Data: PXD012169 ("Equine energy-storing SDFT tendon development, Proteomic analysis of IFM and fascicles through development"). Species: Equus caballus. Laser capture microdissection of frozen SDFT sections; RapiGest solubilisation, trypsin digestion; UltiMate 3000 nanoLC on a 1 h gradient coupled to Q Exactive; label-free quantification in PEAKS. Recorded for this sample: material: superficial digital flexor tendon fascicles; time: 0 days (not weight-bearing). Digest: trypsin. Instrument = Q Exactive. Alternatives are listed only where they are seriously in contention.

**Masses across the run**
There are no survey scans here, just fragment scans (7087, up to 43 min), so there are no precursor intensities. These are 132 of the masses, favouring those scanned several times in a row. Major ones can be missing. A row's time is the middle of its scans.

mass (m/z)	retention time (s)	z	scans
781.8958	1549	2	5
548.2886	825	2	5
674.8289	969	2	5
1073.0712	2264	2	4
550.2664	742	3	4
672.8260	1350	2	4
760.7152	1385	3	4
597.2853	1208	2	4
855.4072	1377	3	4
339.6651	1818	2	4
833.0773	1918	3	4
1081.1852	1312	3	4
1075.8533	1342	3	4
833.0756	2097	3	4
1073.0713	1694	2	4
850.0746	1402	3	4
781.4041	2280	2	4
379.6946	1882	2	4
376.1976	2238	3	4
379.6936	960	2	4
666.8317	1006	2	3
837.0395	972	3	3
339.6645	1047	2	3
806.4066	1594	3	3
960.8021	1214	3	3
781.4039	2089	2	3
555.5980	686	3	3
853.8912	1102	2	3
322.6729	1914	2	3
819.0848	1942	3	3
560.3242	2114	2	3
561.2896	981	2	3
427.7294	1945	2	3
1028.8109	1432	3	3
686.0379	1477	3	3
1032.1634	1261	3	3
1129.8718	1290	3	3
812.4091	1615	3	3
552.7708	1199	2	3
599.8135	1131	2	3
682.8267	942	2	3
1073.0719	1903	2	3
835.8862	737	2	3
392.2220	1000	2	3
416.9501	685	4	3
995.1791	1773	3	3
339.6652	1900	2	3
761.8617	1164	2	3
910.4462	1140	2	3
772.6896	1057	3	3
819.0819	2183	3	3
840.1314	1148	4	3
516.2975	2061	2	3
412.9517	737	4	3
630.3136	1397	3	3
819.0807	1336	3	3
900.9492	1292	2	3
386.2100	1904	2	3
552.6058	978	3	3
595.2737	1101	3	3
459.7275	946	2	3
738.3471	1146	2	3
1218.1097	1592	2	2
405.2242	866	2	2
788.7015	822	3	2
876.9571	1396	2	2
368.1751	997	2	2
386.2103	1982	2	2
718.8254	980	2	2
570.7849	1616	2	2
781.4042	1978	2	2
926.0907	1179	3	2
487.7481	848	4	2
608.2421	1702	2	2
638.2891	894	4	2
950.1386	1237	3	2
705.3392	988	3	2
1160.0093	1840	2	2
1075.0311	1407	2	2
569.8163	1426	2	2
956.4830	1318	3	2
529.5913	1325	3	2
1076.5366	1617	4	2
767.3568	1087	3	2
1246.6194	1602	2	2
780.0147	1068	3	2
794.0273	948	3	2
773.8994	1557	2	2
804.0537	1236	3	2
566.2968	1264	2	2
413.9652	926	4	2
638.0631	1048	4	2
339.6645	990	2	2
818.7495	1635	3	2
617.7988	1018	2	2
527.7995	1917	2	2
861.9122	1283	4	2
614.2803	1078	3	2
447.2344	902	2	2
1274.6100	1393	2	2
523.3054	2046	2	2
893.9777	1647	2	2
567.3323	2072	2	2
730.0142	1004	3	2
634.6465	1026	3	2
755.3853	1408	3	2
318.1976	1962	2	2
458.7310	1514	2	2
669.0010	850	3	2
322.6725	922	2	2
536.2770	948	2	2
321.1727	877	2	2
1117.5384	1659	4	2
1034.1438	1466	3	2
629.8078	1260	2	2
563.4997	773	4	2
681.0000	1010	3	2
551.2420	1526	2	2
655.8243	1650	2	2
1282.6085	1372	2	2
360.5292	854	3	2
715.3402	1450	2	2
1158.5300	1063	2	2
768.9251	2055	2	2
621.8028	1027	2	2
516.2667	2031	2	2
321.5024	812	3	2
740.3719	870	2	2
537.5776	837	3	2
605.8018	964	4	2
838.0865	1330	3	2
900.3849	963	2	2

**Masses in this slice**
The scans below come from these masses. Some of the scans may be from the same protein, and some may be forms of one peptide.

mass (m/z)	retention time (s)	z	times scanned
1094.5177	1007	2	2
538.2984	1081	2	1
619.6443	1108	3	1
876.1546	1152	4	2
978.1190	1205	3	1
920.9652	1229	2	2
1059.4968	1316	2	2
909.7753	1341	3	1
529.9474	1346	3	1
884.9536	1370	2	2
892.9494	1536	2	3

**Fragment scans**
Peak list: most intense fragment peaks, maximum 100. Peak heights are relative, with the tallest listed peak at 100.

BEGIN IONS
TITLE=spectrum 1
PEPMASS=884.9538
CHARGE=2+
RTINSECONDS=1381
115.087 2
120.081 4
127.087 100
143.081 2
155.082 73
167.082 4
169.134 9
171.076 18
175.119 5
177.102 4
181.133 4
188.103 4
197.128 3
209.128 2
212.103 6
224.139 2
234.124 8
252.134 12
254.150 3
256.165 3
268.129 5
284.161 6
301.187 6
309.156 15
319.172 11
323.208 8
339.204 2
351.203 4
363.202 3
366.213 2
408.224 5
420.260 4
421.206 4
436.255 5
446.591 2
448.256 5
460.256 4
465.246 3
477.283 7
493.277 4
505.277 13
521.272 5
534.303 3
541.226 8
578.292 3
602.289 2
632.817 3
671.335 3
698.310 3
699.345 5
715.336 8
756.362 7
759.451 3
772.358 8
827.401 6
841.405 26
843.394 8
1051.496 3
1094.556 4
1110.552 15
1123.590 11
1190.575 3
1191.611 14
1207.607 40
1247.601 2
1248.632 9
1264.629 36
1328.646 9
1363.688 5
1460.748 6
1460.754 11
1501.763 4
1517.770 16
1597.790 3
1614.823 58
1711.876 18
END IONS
Assignments: a_2 at 127.087, int P[Oxidation]G-CO at 143.081, b_2 at 155.082, int PV-CO at 169.134, int P[Oxidation]G at 171.076, y_1 at 175.119, int PV at 197.128, a_3 at 224.139, b_3-H2O at 234.124, b_3 at 252.134, int GPV at 254.150, int GPP[Oxidation] at 268.129, int P[Oxidation]GL at 284.161, b_4 at 309.156, y_3 at 319.172, int LAGP at 339.204, int PGPV at 351.203, int PGPVG at 408.224, int PPGPV at 448.256, a_6 at 477.283, b_6 at 505.277, int PVGPP[Oxidation]G at 521.272, y_6 at 602.289, y_14^2 at 632.817, y_7 at 699.345, y_8 at 756.362, y_9 at 827.401, y_12 at 1110.552, y_13-NH3 at 1190.575, y_13 at 1207.607, y_14-NH3 at 1247.601, y_14 at 1264.629, y_15 at 1363.688, y_16 at 1460.748, y_17 at 1517.770, y_18-NH3 at 1597.790, y_18 at 1614.823, y_19 at 1711.876
Potential peptides: {"GPPGPVGPP[Oxidation]GLAGPPGESGR": "long shot", "GPPGPVGPPGLAGP[Oxidation]PGESGR": "long shot", "GPPGPVGPPGLAGPP[Oxidation]GESGR": "long shot"}
Same sequence; the site is what is uncertain.
From: Collagen type I alpha 1 chain (COL1A1, A0A9L0RB71), if the peptide is right

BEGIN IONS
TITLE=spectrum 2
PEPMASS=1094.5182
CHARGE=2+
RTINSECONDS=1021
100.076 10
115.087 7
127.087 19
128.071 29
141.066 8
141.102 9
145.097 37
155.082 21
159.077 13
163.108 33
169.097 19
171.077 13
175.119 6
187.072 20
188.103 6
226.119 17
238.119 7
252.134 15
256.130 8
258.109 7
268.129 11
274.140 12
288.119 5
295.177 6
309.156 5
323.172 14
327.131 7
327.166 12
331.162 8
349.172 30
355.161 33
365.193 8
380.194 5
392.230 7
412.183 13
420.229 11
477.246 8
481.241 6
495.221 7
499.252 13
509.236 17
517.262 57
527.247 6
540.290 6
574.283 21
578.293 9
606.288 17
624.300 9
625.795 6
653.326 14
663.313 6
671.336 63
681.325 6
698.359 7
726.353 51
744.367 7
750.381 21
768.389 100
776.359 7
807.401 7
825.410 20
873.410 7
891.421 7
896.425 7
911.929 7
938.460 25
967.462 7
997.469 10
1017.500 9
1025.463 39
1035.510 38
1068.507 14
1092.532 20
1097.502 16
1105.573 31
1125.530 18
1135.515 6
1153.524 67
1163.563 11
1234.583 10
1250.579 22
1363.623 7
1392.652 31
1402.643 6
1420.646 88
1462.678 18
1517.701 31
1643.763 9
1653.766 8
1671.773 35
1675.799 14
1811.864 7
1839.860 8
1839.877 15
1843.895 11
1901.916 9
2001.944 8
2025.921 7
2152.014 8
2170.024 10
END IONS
Assignments: no ion series assigned
Potential peptides: no peptide assigned

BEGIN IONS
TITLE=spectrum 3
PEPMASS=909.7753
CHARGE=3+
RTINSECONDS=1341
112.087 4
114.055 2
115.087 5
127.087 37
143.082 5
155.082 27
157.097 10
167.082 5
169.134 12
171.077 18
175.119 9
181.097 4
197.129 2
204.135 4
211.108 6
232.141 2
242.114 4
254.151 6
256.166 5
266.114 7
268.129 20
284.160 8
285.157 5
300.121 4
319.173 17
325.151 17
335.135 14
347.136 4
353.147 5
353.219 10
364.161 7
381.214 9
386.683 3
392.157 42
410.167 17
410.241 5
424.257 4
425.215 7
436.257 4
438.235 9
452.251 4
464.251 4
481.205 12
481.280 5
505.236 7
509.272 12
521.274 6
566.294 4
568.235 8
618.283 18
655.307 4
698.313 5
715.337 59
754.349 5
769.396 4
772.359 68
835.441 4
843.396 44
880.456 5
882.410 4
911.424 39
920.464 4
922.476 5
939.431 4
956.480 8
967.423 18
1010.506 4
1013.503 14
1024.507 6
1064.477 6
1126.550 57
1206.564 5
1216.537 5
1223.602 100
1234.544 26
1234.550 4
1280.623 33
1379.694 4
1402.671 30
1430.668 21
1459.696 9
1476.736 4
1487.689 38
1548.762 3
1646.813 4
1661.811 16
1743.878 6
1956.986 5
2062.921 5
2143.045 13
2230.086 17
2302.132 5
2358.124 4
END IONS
Assignments: imm. R-NH3 at 112.087, int GP-CO at 127.087, int P[Oxidation]G-CO at 143.082, int GP at 155.082, int VG at 157.097, int PV-CO at 169.134, int P[Oxidation]G at 171.077, y_1 at 175.119, int PV at 197.129, int PP[Oxidation] at 211.108, y_2 at 232.141, int GPS at 242.114, int GPV at 254.151, b_3-NH3 at 266.114, int GPP[Oxidation] at 268.129, int P[Oxidation]GL at 284.160, int P[Oxidation]GE at 300.121, y_3 at 319.173, int GPP[Oxidation]G at 325.151, b_4-NH3 at 353.147, int PP[Oxidation]GL at 381.214, y_8^2 at 386.683, b_5-NH3 at 410.167, int PP[Oxidation]GLA at 452.251, int PP[Oxidation]GPV at 464.251, b_6-NH3 at 481.205, y_5 at 505.236, int PP[Oxidation]GLAG at 509.272, int PP[Oxidation]GPVG at 521.274, b_7-NH3 at 568.235, y_6 at 618.283, y_7-NH3 at 698.313, y_7 at 715.337, y_8-H2O at 754.349, y_8 at 772.359, y_9 at 843.396, y_10 at 956.480, b_11-NH3 at 967.423, y_11 at 1013.503, b_12-NH3 at 1064.477, y_12 at 1126.550, y_13 at 1223.602, b_14-NH3 at 1234.544, y_14 at 1280.623, y_15 at 1379.694, b_16-NH3 at 1430.668, y_16 at 1476.736, b_17-NH3 at 1487.689, y_18 at 1646.813, y_19 at 1743.878, y_21 at 1956.986, y_23 at 2143.045, y_24 at 2230.086
Potential peptides: {"QGPSGASGERGPP[Oxidation]GPVGPP[Oxidation]GLAGPP[Oxidation]GESGR": "likely"}
From: Collagen type I alpha 1 chain (COL1A1, A0A9L0RB71), if the peptide is right

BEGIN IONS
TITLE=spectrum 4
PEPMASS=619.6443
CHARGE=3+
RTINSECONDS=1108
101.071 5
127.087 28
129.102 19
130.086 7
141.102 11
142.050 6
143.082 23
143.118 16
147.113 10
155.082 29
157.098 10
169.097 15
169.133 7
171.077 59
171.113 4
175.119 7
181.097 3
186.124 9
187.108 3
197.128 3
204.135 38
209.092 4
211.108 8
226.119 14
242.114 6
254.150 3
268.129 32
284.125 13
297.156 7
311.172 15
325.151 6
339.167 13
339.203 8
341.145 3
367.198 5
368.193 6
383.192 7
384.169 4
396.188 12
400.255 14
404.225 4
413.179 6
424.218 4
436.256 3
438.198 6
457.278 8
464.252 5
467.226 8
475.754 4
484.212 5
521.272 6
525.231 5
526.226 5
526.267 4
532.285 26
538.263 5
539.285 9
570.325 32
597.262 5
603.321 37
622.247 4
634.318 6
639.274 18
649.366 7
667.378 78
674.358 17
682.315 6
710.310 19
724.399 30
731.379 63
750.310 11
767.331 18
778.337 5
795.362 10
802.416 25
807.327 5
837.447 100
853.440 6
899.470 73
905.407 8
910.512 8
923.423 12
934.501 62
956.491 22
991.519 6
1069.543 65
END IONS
Assignments: a_2 at 129.102, y_1-NH3 at 130.086, y_1 at 147.113, b_2 at 157.098, y_2-H2O at 186.124, y_2-NH3 at 187.108, y_2 at 204.135, int AGP at 226.119, b_3 at 254.150, int GPP[Oxidation] at 268.129, int P[Oxidation]GP[Oxidation] at 284.125, int GPVG at 311.172, int GPP[Oxidation]G at 325.151, int AGPP[Oxidation] at 339.167, a_4 at 339.203, b_4 at 367.198, y_4 at 400.255, b_5 at 424.218, int P[Oxidation]GPP[Oxidation]G at 438.198, y_5 at 457.278, int PP[Oxidation]GPV at 464.252, int PP[Oxidation]GPVG at 521.272, int PP[Oxidation]GP[Oxidation]SG at 525.231, y_6 at 570.325, y_7 at 667.378, y_8 at 724.399, b_9-NH3 at 778.337, b_9 at 795.362, y_9 at 837.447, b_11-H2O at 905.407, b_11 at 923.423, y_10 at 934.501, y_11 at 991.519
Potential peptides: {"VGPP[Oxidation]GP[Oxidation]SGNAGPP[Oxidation]GPP[Oxidation]GPVGK": "likely"}
From: Collagen type I alpha 1 chain (COL1A1, A0A9L0RB71), if the peptide is right

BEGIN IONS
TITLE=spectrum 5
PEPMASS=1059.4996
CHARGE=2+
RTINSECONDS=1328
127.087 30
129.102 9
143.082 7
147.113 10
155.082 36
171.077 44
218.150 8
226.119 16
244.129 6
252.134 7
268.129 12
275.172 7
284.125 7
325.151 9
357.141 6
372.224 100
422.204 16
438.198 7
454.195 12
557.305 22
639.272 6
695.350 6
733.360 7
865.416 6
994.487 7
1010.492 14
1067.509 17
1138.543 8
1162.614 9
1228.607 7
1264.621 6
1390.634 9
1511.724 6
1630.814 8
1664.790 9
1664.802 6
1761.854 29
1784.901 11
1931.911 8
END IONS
Assignments: int GP-CO at 127.087, y_1-H2O at 129.102, int P[Oxidation]G-CO at 143.082, y_1 at 147.113, int GP at 155.082, int P[Oxidation]G at 171.077, y_2 at 218.150, int QP at 226.119, int GPP at 252.134, int P[Oxidation]GP at 268.129, y_3 at 275.172, int GPP[Oxidation]G at 325.151, b_4 at 357.141, y_4 at 372.224, int P[Oxidation]GPPG at 422.204, b_5 at 454.195, y_6 at 557.305, y_11 at 1010.492, y_12 at 1067.509, y_13 at 1138.543, y_19 at 1664.802, y_20 at 1761.854, y_22 at 1931.911
Potential peptides: {"GEP[Oxidation]GPPGPAGFAGPP[Oxidation]GADGQPGAK": "long shot"}
From: Collagen type I alpha 1 chain (COL1A1, A0A9L0RB71), if the peptide is right

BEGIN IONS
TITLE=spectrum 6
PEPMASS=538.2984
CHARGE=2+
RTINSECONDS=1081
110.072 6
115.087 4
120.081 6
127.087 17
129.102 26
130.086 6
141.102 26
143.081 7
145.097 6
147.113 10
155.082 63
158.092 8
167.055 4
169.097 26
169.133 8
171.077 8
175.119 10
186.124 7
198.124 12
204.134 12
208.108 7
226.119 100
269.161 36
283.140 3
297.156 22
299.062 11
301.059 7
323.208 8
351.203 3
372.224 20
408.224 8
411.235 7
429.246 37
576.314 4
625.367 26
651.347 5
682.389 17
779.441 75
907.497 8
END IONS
Assignments: int PG-CO at 127.087, y_1-H2O at 129.102, y_1-NH3 at 130.086, a_2 at 141.102, y_1 at 147.113, int PG at 155.082, b_2 at 169.097, y_2-H2O at 186.124, a_3 at 198.124, y_2 at 204.134, b_3-H2O at 208.108, b_3 at 226.119, a_4 at 269.161, int GAPG at 283.140, b_4 at 297.156, int PGPV at 351.203, y_4 at 372.224, int PGPVG at 408.224, y_5 at 429.246, y_7 at 625.367, y_8 at 682.389, y_9 at 779.441, y_11 at 907.497
Potential peptides: {"APGAPGPVGPAGK": "near certain"}
From: Collagen type I alpha 1 chain (COL1A1, A0A9L0RB71)

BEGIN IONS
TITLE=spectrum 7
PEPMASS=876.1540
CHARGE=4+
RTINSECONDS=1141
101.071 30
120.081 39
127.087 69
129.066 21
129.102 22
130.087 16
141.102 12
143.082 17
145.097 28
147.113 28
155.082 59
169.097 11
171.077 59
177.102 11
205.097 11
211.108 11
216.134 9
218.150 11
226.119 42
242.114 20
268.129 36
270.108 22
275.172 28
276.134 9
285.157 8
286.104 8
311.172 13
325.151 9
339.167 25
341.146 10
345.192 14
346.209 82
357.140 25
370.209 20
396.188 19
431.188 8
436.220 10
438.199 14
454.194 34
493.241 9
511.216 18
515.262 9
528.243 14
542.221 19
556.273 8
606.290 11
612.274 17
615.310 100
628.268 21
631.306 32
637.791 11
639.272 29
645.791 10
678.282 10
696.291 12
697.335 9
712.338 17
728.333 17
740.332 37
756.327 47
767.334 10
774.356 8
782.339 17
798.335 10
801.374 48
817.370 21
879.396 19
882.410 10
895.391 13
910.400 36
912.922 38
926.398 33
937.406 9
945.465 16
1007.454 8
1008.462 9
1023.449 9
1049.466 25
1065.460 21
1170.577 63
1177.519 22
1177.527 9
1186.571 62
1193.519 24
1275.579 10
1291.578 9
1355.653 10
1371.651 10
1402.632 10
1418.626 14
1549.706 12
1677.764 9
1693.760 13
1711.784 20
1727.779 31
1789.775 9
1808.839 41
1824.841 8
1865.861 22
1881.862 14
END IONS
Assignments: a_2 at 101.071, imm. F at 120.081, b_2 at 129.066, y_1-H2O at 129.102, y_1-NH3 at 130.087, y_1 at 147.113, y_2 at 218.150, int GPA at 226.119, b_3 at 242.114, int GPP[Oxidation] at 268.129, y_3 at 275.172, int AGF at 276.134, int P[Oxidation]GD at 286.104, int GPP[Oxidation]G at 325.151, int P[Oxidation]GPA at 339.167, int GEPG at 341.146, y_4 at 346.209, int AP[Oxidation]GD at 357.140, int P[Oxidation]GAK at 370.209, int P[Oxidation]GPAG at 396.188, int PP[Oxidation]GPA at 436.220, int PP[Oxidation]GAD at 454.194, int PP[Oxidation]GPAG at 493.241, int PP[Oxidation]GADG at 511.216, int P[Oxidation]GADGQ at 542.221, int P[Oxidation]GAKGE at 556.273, int P[Oxidation]GDRGE at 628.268, y_7 at 631.306, b_14^2 at 637.791, a_8 at 728.333, b_8 at 756.327, y_9 at 817.370, b_20-NH3^2 at 879.396, a_10 at 882.410, b_10 at 910.400, y_20^2 at 912.922, y_10 at 945.465, b_11 at 1007.454, b_23^2 at 1008.462, b_13 at 1177.527, y_13 at 1186.571, y_15 at 1371.651, b_16 at 1402.632, b_17 at 1549.706, b_19 at 1677.764, y_19 at 1727.779, y_20 at 1824.841, y_21 at 1881.862
Potential peptides: {"GAP[Oxidation]GDRGEPGPP[Oxidation]GPAGFAGPP[Oxidation]GADGQP[Oxidation]GAKGEP[Oxidation]GDAGAK": "long shot", "GAPGDRGEP[Oxidation]GPP[Oxidation]GPAGFAGPP[Oxidation]GADGQP[Oxidation]GAKGEP[Oxidation]GDAGAK": "long shot", "GAP[Oxidation]GDRGEP[Oxidation]GPPGPAGFAGPP[Oxidation]GADGQP[Oxidation]GAKGEP[Oxidation]GDAGAK": "long shot"}
Same sequence; the site is what is uncertain.
From: Collagen type I alpha 1 chain (COL1A1, A0A9L0RB71), if the peptide is right

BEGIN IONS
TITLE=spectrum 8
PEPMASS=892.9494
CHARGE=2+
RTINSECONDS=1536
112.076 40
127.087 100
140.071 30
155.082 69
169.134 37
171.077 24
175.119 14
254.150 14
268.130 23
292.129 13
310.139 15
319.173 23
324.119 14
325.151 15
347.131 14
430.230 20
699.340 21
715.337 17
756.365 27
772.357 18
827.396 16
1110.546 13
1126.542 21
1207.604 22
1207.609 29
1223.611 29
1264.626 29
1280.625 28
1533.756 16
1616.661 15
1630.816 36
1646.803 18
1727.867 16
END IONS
Assignments: a_2 at 127.087, b_2 at 155.082, int P[Oxidation]G at 171.077, y_1 at 175.119, int GPV at 254.150, b_3 at 268.130, y_3 at 319.173, b_4 at 325.151, y_7 at 699.340, y_8 at 756.365, y_9 at 827.396, y_12 at 1110.546, y_13 at 1207.604, y_14 at 1264.626, y_18 at 1630.816, y_19 at 1727.867
Potential peptides: {"GPP[Oxidation]GPVGPP[Oxidation]GLAGPPGESGR": "likely"}
From: Collagen type I alpha 1 chain (COL1A1, A0A9L0RB71), if the peptide is right

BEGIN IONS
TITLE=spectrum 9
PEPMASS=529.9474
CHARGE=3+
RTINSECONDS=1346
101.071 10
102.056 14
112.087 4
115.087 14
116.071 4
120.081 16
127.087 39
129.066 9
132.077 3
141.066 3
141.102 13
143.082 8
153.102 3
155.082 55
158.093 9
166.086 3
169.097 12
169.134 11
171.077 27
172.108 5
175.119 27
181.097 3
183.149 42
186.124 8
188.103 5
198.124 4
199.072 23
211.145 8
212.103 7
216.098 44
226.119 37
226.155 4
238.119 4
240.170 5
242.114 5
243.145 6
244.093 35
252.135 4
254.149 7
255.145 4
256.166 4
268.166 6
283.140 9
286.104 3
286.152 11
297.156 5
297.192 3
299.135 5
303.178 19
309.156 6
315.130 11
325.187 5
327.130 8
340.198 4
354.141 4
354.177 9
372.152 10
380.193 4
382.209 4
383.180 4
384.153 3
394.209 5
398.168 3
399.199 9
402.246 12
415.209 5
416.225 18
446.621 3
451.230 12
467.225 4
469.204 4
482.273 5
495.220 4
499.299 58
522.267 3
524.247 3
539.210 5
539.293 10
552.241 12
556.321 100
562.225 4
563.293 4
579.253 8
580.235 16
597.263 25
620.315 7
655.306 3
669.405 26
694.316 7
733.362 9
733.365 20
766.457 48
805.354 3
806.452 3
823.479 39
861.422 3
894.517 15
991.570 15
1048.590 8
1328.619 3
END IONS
Assignments: int AG-CO at 101.071, imm. E at 102.056, imm. R-NH3 at 112.087, int GP-CO at 127.087, int AG at 129.066, int PA-CO at 141.102, int GP at 155.082, y_1-NH3 at 158.093, int PA at 169.097, y_1 at 175.119, int PI-CO at 183.149, int PI at 211.145, a_2 at 216.098, int AGP at 226.119, b_2 at 244.093, int GPV at 254.149, int GPI at 268.166, int GPAG at 283.140, y_3-NH3 at 286.152, int AGPA at 297.156, y_3 at 303.178, b_3 at 315.130, int GPIG at 325.187, b_4-H2O at 354.141, b_4 at 372.152, int PAGPA at 394.209, y_4 at 402.246, int PAGPAG at 451.230, b_5 at 469.204, y_5-NH3 at 482.273, y_5 at 499.299, y_6-NH3 at 539.293, y_6 at 556.321, b_7-H2O at 579.253, b_7 at 597.263, y_7 at 669.405, b_8 at 694.316, y_8 at 766.457, y_9-NH3 at 806.452, y_9 at 823.479, y_10 at 894.517, y_11 at 991.570, y_12 at 1048.590
Potential peptides: {"[Carbamidomethyl]-GEAGPAGPAGPIGPVGAR": "likely"}
From: Collagen type I alpha 1 chain (COL1A1, A0A9L0RB71), if the peptide is right

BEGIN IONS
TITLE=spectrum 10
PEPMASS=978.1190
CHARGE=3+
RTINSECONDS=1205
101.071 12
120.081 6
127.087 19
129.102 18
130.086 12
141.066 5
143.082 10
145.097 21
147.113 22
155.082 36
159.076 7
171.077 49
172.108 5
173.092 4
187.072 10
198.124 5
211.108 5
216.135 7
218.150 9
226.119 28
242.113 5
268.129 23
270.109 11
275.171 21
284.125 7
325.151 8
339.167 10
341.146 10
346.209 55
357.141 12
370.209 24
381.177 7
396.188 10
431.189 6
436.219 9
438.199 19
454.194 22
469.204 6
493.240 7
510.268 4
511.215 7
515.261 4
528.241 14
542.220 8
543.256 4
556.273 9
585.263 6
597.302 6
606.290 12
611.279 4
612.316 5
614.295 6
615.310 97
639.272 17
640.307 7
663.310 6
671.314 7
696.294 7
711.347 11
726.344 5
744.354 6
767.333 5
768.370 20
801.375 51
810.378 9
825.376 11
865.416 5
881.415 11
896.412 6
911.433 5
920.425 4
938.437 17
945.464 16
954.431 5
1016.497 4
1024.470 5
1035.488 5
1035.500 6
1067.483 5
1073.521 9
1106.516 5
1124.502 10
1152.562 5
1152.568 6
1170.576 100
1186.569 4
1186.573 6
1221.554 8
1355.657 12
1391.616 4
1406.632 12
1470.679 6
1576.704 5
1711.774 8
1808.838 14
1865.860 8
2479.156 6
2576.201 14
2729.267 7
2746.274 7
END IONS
Assignments: no ion series assigned
Potential peptides: unassigned

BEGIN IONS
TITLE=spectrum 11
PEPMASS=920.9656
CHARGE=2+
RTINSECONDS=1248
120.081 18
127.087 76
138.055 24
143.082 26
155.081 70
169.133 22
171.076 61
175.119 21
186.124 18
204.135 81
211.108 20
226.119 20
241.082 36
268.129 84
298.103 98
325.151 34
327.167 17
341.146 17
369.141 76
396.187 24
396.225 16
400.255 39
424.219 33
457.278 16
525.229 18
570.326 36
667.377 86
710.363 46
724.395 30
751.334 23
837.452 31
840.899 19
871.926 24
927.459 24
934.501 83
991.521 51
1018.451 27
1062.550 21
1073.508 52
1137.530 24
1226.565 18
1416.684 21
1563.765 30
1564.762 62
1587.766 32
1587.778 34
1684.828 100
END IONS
Assignments: y_2-H2O at 186.124, y_2 at 204.135, int AGP at 226.119, int GPP[Oxidation] at 268.129, int GPP[Oxidation]G at 325.151, a_5 at 396.225, y_4 at 400.255, b_5 at 424.219, y_5 at 457.278, y_6 at 570.326, y_7 at 667.377, y_8 at 724.395, y_9 at 837.452, y_10 at 934.501, y_11 at 991.521, y_12 at 1062.550, y_18 at 1587.778, y_19 at 1684.828
Potential peptides: {"VGPP[Oxidation]GPSGNAGPP[Oxidation]GPP[Oxidation]GPVGK": "likely"}
From: Collagen type I alpha 1 chain (COL1A1, A0A9L0RB71), if the peptide is right

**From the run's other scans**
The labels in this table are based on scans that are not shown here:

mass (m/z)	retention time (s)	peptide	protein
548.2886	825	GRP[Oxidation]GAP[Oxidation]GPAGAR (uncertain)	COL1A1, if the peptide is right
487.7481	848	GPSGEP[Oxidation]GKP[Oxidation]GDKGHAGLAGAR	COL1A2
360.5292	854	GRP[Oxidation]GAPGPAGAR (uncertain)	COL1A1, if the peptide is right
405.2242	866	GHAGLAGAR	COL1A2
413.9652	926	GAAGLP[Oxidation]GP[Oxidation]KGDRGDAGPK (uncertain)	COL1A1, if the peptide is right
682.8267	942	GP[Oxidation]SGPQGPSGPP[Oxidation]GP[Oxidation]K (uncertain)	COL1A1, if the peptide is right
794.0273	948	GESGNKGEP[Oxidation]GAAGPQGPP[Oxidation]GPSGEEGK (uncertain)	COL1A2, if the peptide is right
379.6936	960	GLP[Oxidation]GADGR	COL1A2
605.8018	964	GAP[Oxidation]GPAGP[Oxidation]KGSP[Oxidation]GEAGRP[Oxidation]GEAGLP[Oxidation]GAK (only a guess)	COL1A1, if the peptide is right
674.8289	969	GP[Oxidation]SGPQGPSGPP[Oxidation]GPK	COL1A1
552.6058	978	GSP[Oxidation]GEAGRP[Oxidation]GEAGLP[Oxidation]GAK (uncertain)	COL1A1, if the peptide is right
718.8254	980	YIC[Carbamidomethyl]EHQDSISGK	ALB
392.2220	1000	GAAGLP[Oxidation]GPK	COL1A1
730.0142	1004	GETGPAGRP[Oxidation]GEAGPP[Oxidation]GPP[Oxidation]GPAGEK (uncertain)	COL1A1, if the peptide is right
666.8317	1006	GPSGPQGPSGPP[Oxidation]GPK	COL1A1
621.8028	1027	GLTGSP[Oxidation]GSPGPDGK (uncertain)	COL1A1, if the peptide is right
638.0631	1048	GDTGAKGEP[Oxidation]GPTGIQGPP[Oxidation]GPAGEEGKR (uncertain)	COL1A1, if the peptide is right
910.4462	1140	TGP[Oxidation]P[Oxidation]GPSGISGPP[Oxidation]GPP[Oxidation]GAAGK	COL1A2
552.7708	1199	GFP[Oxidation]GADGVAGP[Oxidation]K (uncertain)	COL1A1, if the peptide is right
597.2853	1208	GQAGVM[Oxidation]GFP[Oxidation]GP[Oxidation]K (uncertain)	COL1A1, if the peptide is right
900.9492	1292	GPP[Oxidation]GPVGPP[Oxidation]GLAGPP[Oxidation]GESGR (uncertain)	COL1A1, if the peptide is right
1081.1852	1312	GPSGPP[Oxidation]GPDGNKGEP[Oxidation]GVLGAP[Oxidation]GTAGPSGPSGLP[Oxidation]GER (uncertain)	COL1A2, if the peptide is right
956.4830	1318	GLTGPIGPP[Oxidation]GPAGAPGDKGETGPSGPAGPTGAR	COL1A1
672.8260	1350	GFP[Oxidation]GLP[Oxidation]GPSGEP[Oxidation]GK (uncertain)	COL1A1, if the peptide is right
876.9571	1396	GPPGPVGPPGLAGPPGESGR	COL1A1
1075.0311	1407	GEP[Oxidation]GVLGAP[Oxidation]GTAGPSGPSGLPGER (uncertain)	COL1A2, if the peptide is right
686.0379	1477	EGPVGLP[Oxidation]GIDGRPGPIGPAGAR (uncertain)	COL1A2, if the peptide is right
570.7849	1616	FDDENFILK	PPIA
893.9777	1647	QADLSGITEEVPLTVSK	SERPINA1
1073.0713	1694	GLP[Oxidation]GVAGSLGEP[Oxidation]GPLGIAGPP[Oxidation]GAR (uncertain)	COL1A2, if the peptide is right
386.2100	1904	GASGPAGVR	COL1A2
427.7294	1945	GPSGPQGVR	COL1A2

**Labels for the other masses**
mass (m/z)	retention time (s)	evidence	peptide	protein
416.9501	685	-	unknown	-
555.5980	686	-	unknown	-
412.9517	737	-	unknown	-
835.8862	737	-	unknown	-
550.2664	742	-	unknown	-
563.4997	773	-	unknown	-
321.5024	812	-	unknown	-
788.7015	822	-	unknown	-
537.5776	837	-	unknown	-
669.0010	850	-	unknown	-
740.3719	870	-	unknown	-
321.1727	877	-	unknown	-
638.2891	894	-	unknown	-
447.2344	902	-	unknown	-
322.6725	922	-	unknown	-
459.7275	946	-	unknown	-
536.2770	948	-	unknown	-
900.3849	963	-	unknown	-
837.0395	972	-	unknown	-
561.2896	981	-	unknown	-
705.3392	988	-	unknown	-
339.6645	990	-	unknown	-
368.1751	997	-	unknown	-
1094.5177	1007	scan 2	unknown	-
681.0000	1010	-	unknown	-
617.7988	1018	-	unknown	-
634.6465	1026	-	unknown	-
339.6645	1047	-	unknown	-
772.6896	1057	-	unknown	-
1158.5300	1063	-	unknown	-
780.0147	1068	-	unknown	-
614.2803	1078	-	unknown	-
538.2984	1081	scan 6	APGAPGPVGPAGK	COL1A1
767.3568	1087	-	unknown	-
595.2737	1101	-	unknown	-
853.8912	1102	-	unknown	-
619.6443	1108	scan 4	VGPP[Oxidation]GP[Oxidation]SGNAGPP[Oxidation]GPP[Oxidation]GPVGK (uncertain)	COL1A1, if the peptide is right
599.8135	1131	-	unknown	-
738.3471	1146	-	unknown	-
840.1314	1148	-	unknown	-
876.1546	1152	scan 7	GAP[Oxidation]GDRGEPGPP[Oxidation]GPAGFAGPP[Oxidation]GADGQP[Oxidation]GAKGEP[Oxidation]GDAGAK (only a guess)	COL1A1, if the peptide is right
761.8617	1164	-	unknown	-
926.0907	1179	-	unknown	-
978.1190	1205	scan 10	unknown	-
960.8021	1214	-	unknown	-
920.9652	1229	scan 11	VGPP[Oxidation]GPSGNAGPP[Oxidation]GPP[Oxidation]GPVGK (uncertain)	COL1A1, if the peptide is right
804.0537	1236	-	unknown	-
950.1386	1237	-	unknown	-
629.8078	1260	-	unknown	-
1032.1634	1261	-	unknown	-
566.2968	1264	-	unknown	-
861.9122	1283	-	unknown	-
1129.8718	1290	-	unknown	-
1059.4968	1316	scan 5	GEP[Oxidation]GPPGPAGFAGPP[Oxidation]GADGQPGAK (only a guess)	COL1A1, if the peptide is right
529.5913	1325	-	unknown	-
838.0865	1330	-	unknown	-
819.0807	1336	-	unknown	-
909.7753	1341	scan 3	QGPSGASGERGPP[Oxidation]GPVGPP[Oxidation]GLAGPP[Oxidation]GESGR (uncertain)	COL1A1, if the peptide is right
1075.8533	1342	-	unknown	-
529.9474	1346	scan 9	[Carbamidomethyl]-GEAGPAGPAGPIGPVGAR (uncertain)	COL1A1, if the peptide is right
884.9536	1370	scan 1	GPPGPVGPP[Oxidation]GLAGPPGESGR (only a guess)	COL1A1, if the peptide is right
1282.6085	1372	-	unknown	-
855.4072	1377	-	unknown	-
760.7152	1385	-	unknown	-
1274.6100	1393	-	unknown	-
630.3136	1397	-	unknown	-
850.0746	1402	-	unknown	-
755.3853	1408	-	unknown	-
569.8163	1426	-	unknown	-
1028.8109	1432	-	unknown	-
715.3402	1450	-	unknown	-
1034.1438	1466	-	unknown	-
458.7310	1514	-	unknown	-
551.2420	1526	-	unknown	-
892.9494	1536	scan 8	GPP[Oxidation]GPVGPP[Oxidation]GLAGPPGESGR (uncertain)	COL1A1, if the peptide is right
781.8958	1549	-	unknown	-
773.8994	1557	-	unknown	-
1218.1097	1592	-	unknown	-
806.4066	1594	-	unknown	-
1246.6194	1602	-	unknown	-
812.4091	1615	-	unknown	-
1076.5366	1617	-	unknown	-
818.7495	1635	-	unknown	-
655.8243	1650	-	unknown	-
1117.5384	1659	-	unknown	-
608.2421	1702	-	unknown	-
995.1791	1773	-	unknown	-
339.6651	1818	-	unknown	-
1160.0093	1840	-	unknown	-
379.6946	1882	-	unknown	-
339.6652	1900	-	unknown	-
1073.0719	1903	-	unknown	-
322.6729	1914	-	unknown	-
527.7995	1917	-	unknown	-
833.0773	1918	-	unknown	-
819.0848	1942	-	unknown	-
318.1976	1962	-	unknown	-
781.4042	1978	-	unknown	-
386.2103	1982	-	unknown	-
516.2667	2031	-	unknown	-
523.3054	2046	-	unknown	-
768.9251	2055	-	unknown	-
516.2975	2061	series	likely a PEG-type polymer or detergent, in a series with steps of C2H4O	-
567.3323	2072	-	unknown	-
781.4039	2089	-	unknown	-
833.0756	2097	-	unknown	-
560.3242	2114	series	likely a PEG-type polymer or detergent, in a series with steps of C2H4O	-
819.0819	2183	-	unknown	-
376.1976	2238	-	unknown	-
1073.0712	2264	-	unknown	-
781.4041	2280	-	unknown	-